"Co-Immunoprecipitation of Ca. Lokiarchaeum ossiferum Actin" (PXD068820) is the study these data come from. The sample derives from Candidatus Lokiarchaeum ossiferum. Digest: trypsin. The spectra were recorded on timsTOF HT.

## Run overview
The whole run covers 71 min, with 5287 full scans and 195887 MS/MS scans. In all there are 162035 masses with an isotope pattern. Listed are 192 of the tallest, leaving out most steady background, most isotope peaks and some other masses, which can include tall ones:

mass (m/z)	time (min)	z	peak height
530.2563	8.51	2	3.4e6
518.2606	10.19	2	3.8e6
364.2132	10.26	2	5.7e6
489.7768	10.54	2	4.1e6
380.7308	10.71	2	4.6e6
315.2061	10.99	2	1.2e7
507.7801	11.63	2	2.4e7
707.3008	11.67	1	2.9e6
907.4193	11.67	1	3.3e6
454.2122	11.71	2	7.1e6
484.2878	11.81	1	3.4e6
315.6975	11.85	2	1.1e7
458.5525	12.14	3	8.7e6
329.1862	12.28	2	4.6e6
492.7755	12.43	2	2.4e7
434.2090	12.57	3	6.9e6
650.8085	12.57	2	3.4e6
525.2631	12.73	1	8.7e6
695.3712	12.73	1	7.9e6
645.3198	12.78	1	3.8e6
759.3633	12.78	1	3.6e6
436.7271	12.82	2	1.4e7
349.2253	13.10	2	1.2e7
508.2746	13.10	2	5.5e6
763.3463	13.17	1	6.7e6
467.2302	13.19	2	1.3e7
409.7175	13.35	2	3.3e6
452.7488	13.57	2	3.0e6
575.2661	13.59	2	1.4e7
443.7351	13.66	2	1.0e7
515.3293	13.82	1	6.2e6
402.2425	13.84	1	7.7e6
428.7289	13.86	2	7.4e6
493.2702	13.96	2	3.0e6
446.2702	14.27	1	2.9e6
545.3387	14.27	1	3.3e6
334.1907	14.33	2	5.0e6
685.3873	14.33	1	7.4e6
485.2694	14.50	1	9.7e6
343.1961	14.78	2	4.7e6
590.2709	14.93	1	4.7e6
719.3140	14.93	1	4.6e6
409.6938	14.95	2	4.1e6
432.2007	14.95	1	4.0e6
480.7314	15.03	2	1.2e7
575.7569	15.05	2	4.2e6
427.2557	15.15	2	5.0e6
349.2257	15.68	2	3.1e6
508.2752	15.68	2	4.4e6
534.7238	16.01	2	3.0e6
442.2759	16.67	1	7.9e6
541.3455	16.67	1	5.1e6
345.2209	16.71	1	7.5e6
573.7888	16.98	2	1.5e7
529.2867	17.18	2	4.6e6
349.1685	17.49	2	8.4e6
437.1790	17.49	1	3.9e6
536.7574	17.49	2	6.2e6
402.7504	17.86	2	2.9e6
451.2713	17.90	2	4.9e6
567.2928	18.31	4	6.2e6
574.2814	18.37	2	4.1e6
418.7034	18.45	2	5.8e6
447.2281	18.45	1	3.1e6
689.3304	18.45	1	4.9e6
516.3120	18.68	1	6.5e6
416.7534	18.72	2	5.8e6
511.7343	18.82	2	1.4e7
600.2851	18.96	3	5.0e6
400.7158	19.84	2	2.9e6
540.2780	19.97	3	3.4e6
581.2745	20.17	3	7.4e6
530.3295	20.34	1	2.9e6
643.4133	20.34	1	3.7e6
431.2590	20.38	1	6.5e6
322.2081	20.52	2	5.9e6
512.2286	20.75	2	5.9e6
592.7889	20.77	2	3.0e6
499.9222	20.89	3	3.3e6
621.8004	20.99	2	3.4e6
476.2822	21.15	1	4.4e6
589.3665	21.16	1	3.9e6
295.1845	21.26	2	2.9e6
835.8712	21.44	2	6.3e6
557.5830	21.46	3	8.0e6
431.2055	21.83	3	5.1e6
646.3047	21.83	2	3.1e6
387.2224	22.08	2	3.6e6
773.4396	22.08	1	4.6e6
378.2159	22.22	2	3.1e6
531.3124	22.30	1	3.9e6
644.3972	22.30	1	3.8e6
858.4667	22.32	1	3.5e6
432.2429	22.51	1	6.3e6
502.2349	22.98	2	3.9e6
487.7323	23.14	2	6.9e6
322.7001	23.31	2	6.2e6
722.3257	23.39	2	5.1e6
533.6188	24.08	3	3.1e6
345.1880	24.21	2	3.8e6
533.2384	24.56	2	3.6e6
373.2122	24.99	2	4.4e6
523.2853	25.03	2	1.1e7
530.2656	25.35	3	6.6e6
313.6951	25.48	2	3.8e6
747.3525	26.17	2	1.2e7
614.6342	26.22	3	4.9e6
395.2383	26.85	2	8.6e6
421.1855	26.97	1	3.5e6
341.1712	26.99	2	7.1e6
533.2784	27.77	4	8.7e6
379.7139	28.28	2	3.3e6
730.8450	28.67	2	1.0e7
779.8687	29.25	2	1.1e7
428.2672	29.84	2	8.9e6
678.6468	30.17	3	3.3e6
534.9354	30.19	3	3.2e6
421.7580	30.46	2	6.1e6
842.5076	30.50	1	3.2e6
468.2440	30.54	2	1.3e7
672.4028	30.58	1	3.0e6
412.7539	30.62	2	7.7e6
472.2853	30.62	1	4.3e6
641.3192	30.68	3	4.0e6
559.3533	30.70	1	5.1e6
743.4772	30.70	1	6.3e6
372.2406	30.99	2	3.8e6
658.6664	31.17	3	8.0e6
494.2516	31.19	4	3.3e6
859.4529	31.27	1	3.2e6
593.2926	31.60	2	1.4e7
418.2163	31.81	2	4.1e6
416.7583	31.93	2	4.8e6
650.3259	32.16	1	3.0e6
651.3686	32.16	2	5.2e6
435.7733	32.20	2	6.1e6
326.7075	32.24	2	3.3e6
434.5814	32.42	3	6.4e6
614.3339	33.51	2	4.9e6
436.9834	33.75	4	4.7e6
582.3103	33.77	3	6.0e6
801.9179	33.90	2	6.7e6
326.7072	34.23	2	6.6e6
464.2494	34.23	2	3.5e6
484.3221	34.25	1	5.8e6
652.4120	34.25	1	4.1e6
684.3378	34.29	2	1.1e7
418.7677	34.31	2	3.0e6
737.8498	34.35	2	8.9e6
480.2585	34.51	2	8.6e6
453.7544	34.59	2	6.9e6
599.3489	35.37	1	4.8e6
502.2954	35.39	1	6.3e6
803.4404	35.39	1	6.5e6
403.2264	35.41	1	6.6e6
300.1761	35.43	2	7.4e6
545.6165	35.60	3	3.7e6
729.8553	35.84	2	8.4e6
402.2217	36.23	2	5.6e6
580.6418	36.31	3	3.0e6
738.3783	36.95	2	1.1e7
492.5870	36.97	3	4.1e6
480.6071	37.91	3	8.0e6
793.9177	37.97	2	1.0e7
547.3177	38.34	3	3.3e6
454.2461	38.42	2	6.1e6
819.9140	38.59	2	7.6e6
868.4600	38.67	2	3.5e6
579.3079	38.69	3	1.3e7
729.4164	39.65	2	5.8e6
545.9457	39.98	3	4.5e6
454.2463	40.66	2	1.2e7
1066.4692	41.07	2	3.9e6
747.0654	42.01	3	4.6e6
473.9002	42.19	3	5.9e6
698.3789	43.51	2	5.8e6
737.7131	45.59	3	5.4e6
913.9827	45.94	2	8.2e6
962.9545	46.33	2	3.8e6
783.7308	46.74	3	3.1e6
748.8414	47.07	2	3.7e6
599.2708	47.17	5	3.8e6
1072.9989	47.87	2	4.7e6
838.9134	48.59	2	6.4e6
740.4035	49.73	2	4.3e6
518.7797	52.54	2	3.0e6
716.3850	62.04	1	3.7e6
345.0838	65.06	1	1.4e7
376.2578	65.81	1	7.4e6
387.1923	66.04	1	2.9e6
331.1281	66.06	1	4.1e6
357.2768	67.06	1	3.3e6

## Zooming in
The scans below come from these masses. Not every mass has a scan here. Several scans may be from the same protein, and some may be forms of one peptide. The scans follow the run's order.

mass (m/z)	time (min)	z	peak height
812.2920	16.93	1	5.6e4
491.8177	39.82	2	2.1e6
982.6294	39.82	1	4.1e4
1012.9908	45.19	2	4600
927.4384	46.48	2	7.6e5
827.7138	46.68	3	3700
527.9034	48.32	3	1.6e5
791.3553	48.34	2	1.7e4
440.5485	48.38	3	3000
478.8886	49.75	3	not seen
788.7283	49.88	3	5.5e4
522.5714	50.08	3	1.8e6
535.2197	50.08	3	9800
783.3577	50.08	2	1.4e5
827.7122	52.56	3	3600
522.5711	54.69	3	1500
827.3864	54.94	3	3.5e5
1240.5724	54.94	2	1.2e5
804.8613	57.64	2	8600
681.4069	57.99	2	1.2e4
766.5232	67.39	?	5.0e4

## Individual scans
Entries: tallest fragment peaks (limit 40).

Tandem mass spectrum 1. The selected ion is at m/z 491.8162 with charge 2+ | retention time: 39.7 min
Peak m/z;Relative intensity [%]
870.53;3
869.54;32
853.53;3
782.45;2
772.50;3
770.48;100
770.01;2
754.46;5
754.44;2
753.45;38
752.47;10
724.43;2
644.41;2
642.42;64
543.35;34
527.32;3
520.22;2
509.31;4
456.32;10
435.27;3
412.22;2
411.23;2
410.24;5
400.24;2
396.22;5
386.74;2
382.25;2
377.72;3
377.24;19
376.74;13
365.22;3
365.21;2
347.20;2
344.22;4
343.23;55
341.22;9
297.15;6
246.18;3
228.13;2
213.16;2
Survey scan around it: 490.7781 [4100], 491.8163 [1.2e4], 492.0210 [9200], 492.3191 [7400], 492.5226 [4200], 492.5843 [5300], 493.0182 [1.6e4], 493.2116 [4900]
ID: IVQVSIPVK
P(correct): 99%
Lower-ranked matches: -
Fragment annotation: {"246.18": "y2", "343.23": "y3", "456.32": "y4", "543.35": "y5", "642.42": "y6", "770.48": "y7", "869.54": "y8", "435.27": "y8 2+", "213.16": "b2", "341.22": "b3", "527.32": "b5", "752.47": "y7-H2O", "753.45": "y7-NH3", "376.74": "y7-H2O 2+", "377.24": "y7-NH3 2+", "509.31": "b5-H2O", "228.13": "int(VQ)"}

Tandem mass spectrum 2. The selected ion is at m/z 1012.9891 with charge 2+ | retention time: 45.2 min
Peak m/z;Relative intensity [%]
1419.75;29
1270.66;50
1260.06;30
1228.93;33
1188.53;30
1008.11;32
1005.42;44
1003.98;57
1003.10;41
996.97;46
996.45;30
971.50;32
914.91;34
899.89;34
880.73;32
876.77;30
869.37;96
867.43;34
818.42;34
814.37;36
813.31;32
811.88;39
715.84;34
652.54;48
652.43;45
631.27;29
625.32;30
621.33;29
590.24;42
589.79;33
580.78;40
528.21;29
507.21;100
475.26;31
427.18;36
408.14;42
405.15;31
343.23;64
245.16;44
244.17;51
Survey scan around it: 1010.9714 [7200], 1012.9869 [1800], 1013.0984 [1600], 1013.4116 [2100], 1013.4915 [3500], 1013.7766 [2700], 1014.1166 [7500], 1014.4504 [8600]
ID: YEDVTFNSQC[Carbamidomethyl]EPIVVPK
P(correct): 90%
Lower-ranked matches: -
Fragment annotation: {"244.17": "y2", "343.23": "y3", "652.43": "y6", "1270.66": "y11", "408.14": "b3", "507.21": "b4", "869.37": "b7", "590.24": "b5-H2O", "1003.98": "parent-H2O 2+"}

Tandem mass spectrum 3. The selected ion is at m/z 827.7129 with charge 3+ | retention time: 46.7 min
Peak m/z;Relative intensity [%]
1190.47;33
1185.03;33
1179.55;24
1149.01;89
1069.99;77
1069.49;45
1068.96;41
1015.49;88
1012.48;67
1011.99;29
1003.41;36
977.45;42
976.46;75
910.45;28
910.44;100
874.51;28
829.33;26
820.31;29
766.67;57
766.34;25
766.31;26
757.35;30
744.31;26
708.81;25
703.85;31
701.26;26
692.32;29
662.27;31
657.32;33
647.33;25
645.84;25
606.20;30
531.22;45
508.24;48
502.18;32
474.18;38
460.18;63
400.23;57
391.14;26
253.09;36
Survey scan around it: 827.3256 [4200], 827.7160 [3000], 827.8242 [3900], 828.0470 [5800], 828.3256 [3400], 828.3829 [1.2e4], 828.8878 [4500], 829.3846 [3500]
ID: IAC[Carbamidomethyl]DAMGINEDIYN[Deamidated]YLSHPQR
P(correct): 65%
Lower-ranked matches: something unlisted, probability 35%
Fragment annotation: {"400.23": "y3", "1015.49": "y8", "508.24": "y8 2+", "703.85": "y11 2+", "910.44": "y15 2+", "1149.01": "y19 2+", "766.34": "y19 3+", "460.18": "b4", "531.22": "b5", "662.27": "b6", "1190.47": "b11", "701.26": "b7-H2O", "766.67": "y19 3+ M+1"}

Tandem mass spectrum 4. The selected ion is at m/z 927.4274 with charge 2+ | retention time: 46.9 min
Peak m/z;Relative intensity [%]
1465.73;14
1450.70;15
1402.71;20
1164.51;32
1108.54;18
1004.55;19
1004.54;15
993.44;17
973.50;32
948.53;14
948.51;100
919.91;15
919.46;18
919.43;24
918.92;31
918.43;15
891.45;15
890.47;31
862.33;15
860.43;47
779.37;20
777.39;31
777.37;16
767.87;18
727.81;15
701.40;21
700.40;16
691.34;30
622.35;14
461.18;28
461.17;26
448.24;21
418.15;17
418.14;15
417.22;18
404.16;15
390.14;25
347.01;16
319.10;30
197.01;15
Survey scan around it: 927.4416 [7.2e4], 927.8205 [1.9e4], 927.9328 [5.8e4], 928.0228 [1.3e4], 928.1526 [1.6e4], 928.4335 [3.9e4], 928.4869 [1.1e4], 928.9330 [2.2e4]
ID: STMMSGEGVIC[Carbamidomethyl]QLTGPGK with an M+1 precursor
P(correct): 60%
Lower-ranked matches: something unlisted, probability 40%
Fragment annotation: {"700.40": "y7", "860.43": "y8", "1402.71": "y14", "993.44": "b10", "918.43": "parent-NH3 2+", "701.40": "y7 M+1", "918.92": "parent-NH3 2+ M+1"}

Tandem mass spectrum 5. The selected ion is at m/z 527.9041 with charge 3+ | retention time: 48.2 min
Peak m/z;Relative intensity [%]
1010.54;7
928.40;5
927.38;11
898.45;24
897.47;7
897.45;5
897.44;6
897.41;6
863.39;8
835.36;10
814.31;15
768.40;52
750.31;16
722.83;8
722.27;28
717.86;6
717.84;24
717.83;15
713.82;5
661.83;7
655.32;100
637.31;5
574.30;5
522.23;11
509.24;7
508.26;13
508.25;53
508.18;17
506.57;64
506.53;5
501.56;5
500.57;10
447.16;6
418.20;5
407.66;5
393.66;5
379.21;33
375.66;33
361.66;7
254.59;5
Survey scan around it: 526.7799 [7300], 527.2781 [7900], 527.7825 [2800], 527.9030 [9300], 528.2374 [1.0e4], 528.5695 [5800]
ID: M[Oxidation]DDGHLEIFEGFR
P(correct): 99%
Lower-ranked matches: -
Fragment annotation: {"379.21": "y3", "508.25": "y4", "655.32": "y5", "768.40": "y6", "897.44": "y7", "1010.54": "y8", "574.30": "y9 2+", "717.84": "y12 2+", "814.31": "b7", "407.66": "b7 2+", "927.38": "b8", "637.31": "y5-H2O", "508.18": "b5-CH4SO", "750.31": "b7-CH4SO", "863.39": "b8-CH4SO", "506.57": "parent-CH4SO 3+", "522.23": "parent-NH3 3+"}

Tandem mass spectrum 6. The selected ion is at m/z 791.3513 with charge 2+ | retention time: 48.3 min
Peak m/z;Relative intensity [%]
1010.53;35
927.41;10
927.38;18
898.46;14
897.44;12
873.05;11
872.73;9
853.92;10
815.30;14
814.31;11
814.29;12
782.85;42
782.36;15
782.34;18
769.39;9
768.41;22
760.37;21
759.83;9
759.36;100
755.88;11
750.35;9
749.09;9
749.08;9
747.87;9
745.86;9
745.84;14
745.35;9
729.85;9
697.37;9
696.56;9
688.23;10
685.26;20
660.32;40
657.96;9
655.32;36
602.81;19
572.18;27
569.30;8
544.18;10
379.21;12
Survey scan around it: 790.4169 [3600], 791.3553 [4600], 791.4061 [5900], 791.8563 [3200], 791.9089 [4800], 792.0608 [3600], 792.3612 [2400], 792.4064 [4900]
The same neutral mass as scan 5, at another charge and at about the same time. The peaks in common include scan 5's b7, b8, y3, y5, y6, y7 and y8.
ID: M[Oxidation]DDGHLEIFEGFR
P(correct): 99%
Lower-ranked matches: -
Fragment annotation: {"379.21": "y3", "655.32": "y5", "768.41": "y6", "897.44": "y7", "1010.53": "y8", "602.81": "y10 2+", "660.32": "y11 2+", "572.18": "b5", "685.26": "b6", "814.31": "b7", "927.38": "b8", "544.18": "a5", "759.36": "parent-CH4SO 2+", "782.36": "parent-H2O 2+", "782.85": "parent-NH3 2+"}

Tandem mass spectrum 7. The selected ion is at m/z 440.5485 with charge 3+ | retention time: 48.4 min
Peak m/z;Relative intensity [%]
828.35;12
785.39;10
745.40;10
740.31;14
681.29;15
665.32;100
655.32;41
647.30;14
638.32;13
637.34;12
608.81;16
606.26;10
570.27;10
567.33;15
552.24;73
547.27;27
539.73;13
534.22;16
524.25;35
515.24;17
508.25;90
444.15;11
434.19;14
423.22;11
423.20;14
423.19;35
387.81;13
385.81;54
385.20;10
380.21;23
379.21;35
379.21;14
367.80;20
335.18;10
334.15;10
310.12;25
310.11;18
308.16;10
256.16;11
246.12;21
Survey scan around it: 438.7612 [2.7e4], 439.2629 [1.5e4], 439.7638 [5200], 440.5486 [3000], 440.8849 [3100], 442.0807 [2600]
Against scan 6, this peptide measures about 262.06 Da lighter. The peaks in common include scan 6's y3 and y5. Moved by the same mass: scan 6's b5 to 310.12 (b3 here), b6 to 423.20 (b4 here), b7 to 552.24 (b5 here), b8 to 665.32 (b6 here).
ID: DGHLEIFEGFR
P(correct): 99%
Lower-ranked matches: -
Fragment annotation: {"379.21": "y3", "508.25": "y4", "655.32": "y5", "310.12": "b3", "423.20": "b4", "552.24": "b5", "665.32": "b6", "534.22": "b5-H2O", "524.25": "a5", "637.34": "a6"}

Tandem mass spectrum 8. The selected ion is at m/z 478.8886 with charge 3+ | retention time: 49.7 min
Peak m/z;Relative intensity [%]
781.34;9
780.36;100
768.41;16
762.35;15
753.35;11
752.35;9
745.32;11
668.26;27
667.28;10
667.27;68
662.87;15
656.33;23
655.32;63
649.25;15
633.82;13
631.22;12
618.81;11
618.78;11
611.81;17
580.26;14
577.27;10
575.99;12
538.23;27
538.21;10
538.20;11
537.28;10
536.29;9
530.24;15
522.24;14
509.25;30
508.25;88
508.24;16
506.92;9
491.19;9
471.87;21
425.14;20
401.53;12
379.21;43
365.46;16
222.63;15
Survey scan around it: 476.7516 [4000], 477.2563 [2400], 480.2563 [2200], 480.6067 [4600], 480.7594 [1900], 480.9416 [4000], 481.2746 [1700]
Relative to scan 7, this peptide measures about 115.02 Da heavier. Recurring here: that scan's y3, y4 and y5. Shifted by that mass: scan 7's b3 to 425.14 (b4 here), b4 to 538.23 (b5 here), b5 to 667.27 (b6 here), b6 to 780.36 (b7 here).
ID: DDGHLEIFEGFR
P(correct): 99%
Lower-ranked matches: -
Fragment annotation: {"379.21": "y3", "508.25": "y4", "655.32": "y5", "768.41": "y6", "425.14": "b4", "538.23": "b5", "667.27": "b6", "780.36": "b7", "649.25": "b6-H2O", "762.35": "b7-H2O"}

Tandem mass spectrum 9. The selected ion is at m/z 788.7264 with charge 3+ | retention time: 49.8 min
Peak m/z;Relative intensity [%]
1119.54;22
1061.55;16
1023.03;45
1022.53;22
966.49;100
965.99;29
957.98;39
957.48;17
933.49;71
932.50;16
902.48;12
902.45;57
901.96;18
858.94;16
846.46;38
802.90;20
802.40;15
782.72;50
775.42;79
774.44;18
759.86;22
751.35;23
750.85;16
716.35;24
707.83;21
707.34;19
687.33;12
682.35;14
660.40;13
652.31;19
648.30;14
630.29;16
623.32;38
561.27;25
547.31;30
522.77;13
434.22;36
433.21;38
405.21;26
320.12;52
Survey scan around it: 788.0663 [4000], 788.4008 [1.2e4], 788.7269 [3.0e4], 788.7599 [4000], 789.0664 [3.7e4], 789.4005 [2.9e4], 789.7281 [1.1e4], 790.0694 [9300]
ID: EIRQGPCIFSLYPGEILEDGK
P(correct): 35%
Lower-ranked matches: TMWLLRSSVNDIGDDWKATR, probability 5%; something unlisted, probability 60%
The fragments do not clearly separate these candidates.
Fragment annotation, taking the likeliest candidate: {"957.48": "y9", "1061.55": "y19 2+", "522.77": "b9 2+", "902.45": "b16 2+", "652.31": "y12-NH3 2+", "782.72": "parent-H2O 3+"}

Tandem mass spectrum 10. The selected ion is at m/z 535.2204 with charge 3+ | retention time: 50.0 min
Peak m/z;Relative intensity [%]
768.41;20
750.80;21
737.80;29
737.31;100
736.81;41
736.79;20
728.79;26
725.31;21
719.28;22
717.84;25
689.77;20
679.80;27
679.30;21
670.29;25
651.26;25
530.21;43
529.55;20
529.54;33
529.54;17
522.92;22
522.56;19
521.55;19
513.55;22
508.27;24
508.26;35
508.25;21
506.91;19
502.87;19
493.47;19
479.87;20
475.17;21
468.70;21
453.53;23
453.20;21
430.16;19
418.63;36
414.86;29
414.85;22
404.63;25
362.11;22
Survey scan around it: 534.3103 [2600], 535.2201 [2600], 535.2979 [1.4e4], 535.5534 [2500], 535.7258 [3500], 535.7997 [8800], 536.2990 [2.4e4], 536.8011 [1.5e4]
Against scan 5, the neutral mass is about 21.95 Da heavier. Recurring here: that scan's y4 and y6. Moved by the same mass, divided by the ion's charge: scan 5's b7 2+ to 418.63.
ID: MDDGHLEIFEGFR and a calcium ion in place of two protons (+37.947 Da), position not fixed by the fragments
P(correct): 90%
Lower-ranked matches: -
Fragment annotation: {"508.25": "y4", "768.41": "y6", "679.30": "y11 2+", "453.20": "y11 3+", "736.81": "y12 2+", "362.11": "b3", "418.63": "b7 2+", "475.17": "b8 2+", "670.29": "y11-H2O 2+", "651.26": "b6-H2O", "529.54": "parent-NH3 3+", "453.53": "y11 3+ M+1", "679.80": "y11 2+ M+1"}

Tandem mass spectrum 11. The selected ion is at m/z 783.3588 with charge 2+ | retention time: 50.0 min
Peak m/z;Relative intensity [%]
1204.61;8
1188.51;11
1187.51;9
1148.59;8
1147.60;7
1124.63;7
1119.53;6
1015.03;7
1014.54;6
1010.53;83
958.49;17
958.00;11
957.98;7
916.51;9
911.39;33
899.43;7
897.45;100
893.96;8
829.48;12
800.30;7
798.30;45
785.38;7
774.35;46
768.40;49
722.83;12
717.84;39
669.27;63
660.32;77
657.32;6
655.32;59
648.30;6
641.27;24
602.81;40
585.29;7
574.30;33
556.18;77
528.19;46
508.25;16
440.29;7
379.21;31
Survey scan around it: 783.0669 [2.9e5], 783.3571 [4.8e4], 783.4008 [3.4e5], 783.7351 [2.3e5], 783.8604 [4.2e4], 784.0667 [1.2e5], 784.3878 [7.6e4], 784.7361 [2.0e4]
Against scan 6, the neutral mass is about 15.99 Da lighter. Shared peaks include scan 6's y3, y5, y6, y7, y8, y10 2+ and y11 2+. Shifted by that mass: scan 6's b5 to 556.18, b6 to 669.27, b8 to 911.39.
ID: MDDGHLEIFEGFR
P(correct): 99%
Lower-ranked matches: -
Fragment annotation: {"379.21": "y3", "508.25": "y4", "655.32": "y5", "768.40": "y6", "897.45": "y7", "1010.53": "y8", "1147.60": "y9", "574.30": "y9 2+", "1204.61": "y10", "602.81": "y10 2+", "660.32": "y11 2+", "717.84": "y12 2+", "556.18": "b5", "669.27": "b6", "798.30": "b7", "911.39": "b8", "1187.51": "b10", "528.19": "a5", "641.27": "a6", "774.35": "parent-H2O 2+", "1188.51": "b10 M+1"}

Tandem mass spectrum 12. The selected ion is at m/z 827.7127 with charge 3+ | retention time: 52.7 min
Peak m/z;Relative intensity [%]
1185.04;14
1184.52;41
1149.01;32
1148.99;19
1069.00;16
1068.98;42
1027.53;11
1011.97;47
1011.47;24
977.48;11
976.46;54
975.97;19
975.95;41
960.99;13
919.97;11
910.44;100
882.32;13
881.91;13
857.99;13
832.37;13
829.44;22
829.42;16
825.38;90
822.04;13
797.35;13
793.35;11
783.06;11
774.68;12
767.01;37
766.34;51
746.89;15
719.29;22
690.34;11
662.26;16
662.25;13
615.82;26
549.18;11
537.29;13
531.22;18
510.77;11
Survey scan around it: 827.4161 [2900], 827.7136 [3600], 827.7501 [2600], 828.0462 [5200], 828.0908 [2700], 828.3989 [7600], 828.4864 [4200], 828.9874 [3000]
ID: IAC[Carbamidomethyl]DAMGINEDIYN[Deamidated]YLSHPQR
P(correct): 50%
Lower-ranked matches: IAC[Carbamidomethyl]DAMGIN[Deamidated]EDIYNYLSHPQR, probability 30%; something unlisted, probability 20%
The peaks do not settle the modification site.
Fragment annotation, taking the likeliest candidate: {"537.29": "y4", "825.38": "y13 2+", "881.91": "y14 2+", "910.44": "y15 2+", "975.95": "y16 2+", "1011.47": "y17 2+", "1068.98": "y18 2+", "1149.01": "y19 2+", "766.34": "y19 3+", "1184.52": "y20 2+", "531.22": "b5", "662.26": "b6", "719.29": "b7", "832.37": "b8", "822.04": "parent-NH3 3+", "976.46": "y16 2+ M+1", "1011.97": "y17 2+ M+1"}

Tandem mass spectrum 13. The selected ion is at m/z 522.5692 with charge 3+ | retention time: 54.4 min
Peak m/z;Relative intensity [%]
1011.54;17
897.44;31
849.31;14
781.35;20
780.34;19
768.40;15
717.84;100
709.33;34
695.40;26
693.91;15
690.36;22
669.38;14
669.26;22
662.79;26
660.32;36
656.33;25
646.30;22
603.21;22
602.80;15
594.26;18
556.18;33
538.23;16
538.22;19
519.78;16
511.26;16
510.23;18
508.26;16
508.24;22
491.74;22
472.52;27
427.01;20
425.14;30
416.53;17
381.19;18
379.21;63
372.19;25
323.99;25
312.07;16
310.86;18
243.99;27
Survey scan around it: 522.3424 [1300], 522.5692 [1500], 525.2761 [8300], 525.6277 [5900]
The same neutral mass as scan 11, in a different charge state, but 4 min later. Recurring here: scan 11's b6, y3, y4, y6, y7, y10 2+, y11 2+ and y12 2+.
ID: MDDGHLEIFEGFR
P(correct): 99%
Lower-ranked matches: -
Fragment annotation: {"379.21": "y3", "508.26": "y4", "768.40": "y6", "897.44": "y7", "602.80": "y10 2+", "660.32": "y11 2+", "717.84": "y12 2+", "556.18": "b5", "669.26": "b6", "594.26": "b10 2+", "709.33": "y12-NH3 2+", "425.14": "int(DDGH)"}

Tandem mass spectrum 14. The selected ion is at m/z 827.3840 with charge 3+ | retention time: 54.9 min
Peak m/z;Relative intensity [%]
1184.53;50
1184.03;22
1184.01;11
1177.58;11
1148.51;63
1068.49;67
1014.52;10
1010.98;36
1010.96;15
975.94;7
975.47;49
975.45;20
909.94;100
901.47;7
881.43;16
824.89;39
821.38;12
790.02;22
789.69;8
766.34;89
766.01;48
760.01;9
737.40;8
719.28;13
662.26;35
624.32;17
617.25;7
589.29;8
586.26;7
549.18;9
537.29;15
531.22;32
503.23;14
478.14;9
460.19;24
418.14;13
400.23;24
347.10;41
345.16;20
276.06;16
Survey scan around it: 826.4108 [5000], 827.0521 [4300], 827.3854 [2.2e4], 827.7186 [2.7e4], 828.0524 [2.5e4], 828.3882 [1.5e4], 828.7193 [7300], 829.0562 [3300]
ID: IAC[Carbamidomethyl]DAMGINEDIYNYLSHPQR
P(correct): 99%
Lower-ranked matches: -
Fragment annotation: {"400.23": "y3", "537.29": "y4", "624.32": "y5", "737.40": "y6", "1014.52": "y8", "1177.58": "y9", "589.29": "y9 2+", "824.89": "y13 2+", "881.43": "y14 2+", "909.94": "y15 2+", "975.47": "y16 2+", "1010.98": "y17 2+", "1068.49": "y18 2+", "1148.51": "y19 2+", "766.01": "y19 3+", "1184.03": "y20 2+", "789.69": "y20 3+", "345.16": "b3", "460.19": "b4", "531.22": "b5", "662.26": "b6", "719.28": "b7", "503.23": "a5", "821.38": "parent-H2O 3+", "276.06": "int(C[Carbamidomethyl]D)", "347.10": "int(AC[Carbamidomethyl]D)", "418.14": "int(AC[Carbamidomethyl]DA)", "478.14": "int(C[Carbamidomethyl]DAM)", "766.34": "y19 3+ M+1", "1184.53": "y20 2+ M+1"}

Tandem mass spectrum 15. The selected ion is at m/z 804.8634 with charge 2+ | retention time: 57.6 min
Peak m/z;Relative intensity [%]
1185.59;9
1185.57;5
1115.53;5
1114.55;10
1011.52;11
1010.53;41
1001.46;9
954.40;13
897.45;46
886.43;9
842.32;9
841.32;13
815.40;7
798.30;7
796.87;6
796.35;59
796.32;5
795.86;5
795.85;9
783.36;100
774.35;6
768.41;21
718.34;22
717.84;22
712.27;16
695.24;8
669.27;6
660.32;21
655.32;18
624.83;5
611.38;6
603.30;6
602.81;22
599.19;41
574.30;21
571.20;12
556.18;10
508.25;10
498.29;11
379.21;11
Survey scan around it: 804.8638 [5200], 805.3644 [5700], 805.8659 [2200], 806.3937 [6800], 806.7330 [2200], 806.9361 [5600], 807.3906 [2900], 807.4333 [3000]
Against scan 11, this peptide measures about 43.01 Da heavier. Recurring here: that scan's y5, y6, y7, y8, y9 2+, y10 2+, y11 2+ and y12 2+. Shifted by that mass: that scan's b5 to 599.19, b6 to 712.27, b7 to 841.32, b8 to 954.40.
ID: [Carbamyl]-MDDGHLEIFEGFR
P(correct): 90%
Lower-ranked matches: -
Fragment annotation: {"379.21": "y3", "508.25": "y4", "655.32": "y5", "768.41": "y6", "897.45": "y7", "1010.53": "y8", "574.30": "y9 2+", "602.81": "y10 2+", "660.32": "y11 2+", "717.84": "y12 2+", "599.19": "b5", "712.27": "b6", "841.32": "b7", "954.40": "b8", "571.20": "a5", "795.85": "parent-H2O 2+", "796.35": "parent-NH3 2+", "718.34": "y12 2+ M+1"}

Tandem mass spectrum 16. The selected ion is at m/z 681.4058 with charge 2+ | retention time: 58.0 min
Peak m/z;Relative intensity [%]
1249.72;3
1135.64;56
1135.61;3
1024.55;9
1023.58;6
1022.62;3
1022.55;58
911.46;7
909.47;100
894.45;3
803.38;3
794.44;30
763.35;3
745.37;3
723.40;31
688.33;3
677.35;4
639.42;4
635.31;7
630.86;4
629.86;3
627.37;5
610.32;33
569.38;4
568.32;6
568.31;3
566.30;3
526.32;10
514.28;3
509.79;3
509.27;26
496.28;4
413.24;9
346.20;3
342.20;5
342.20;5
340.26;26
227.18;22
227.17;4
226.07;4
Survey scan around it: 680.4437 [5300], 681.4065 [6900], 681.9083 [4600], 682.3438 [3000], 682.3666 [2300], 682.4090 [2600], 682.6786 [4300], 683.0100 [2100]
ID: IIIKEGQYATII
P(correct): 30%
Lower-ranked matches: something unlisted, probability 70%
Fragment annotation: {"894.45": "y8", "1022.55": "y9", "1135.64": "y10", "568.32": "y10 2+", "227.18": "b2", "340.26": "b3"}

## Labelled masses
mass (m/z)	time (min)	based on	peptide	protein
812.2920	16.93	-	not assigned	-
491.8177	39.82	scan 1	IVQVSIPVK	Glutamate dehydrogenase (A0ABY6HZ48)
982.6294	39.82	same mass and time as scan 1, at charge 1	IVQVSIPVK	Glutamate dehydrogenase (A0ABY6HZ48)
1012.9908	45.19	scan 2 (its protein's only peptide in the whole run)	YEDVTFNSQC[Carbamidomethyl]EPIVVPK	Selenide, water dikinase (A0ABY6HMT5) (rests on one peptide)
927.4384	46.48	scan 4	STMMSGEGVIC[Carbamidomethyl]QLTGPGK with an M+1 precursor (uncertain)	TIGR00266 family protein (A0ABY6HQK7), if the peptide is right
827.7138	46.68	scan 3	IAC[Carbamidomethyl]DAMGINEDIYN[Deamidated]YLSHPQR (uncertain)	Glutamate dehydrogenase (A0ABY6HZ48), if the peptide is right
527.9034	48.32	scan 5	M[Oxidation]DDGHLEIFEGFR	Glutamate dehydrogenase (A0ABY6HZ48)
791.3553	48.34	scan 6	M[Oxidation]DDGHLEIFEGFR	Glutamate dehydrogenase (A0ABY6HZ48)
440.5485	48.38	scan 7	DGHLEIFEGFR	Glutamate dehydrogenase (A0ABY6HZ48)
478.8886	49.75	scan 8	DDGHLEIFEGFR	Glutamate dehydrogenase (A0ABY6HZ48)
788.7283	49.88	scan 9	EIRQGPCIFSLYPGEILEDGK (only a guess)	Band 7 domain-containing protein (A0ABY6HSB4), if the peptide is right
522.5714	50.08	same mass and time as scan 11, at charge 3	MDDGHLEIFEGFR	Glutamate dehydrogenase (A0ABY6HZ48)
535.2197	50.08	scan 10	MDDGHLEIFEGFR and a calcium ion in place of two protons (+37.947 Da), position not fixed by the fragments	Glutamate dehydrogenase (A0ABY6HZ48)
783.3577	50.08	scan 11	MDDGHLEIFEGFR	Glutamate dehydrogenase (A0ABY6HZ48)
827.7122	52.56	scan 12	IAC[Carbamidomethyl]DAMGINEDIYN[Deamidated]YLSHPQR (uncertain)	Glutamate dehydrogenase (A0ABY6HZ48), if the peptide is right
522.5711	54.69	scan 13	MDDGHLEIFEGFR	Glutamate dehydrogenase (A0ABY6HZ48)
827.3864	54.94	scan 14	IAC[Carbamidomethyl]DAMGINEDIYNYLSHPQR	Glutamate dehydrogenase (A0ABY6HZ48)
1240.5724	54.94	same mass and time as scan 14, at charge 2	IAC[Carbamidomethyl]DAMGINEDIYNYLSHPQR	Glutamate dehydrogenase (A0ABY6HZ48)
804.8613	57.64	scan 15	[Carbamyl]-MDDGHLEIFEGFR	Glutamate dehydrogenase (A0ABY6HZ48)
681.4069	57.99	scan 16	IIIKEGQYATII (only a guess)	Band 7 domain-containing protein (A0ABY6HSB4), if the peptide is right
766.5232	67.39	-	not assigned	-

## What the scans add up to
- Scans 1, 5, 6, 7, 8, 10, 11, 13, 14 and 15: 5 peptides of Glutamate dehydrogenase (NEF87_004432, A0ABY6HZ48). These scans cover residues 17-59 of its 418 residues. Scans 3 and 12 may belong here too.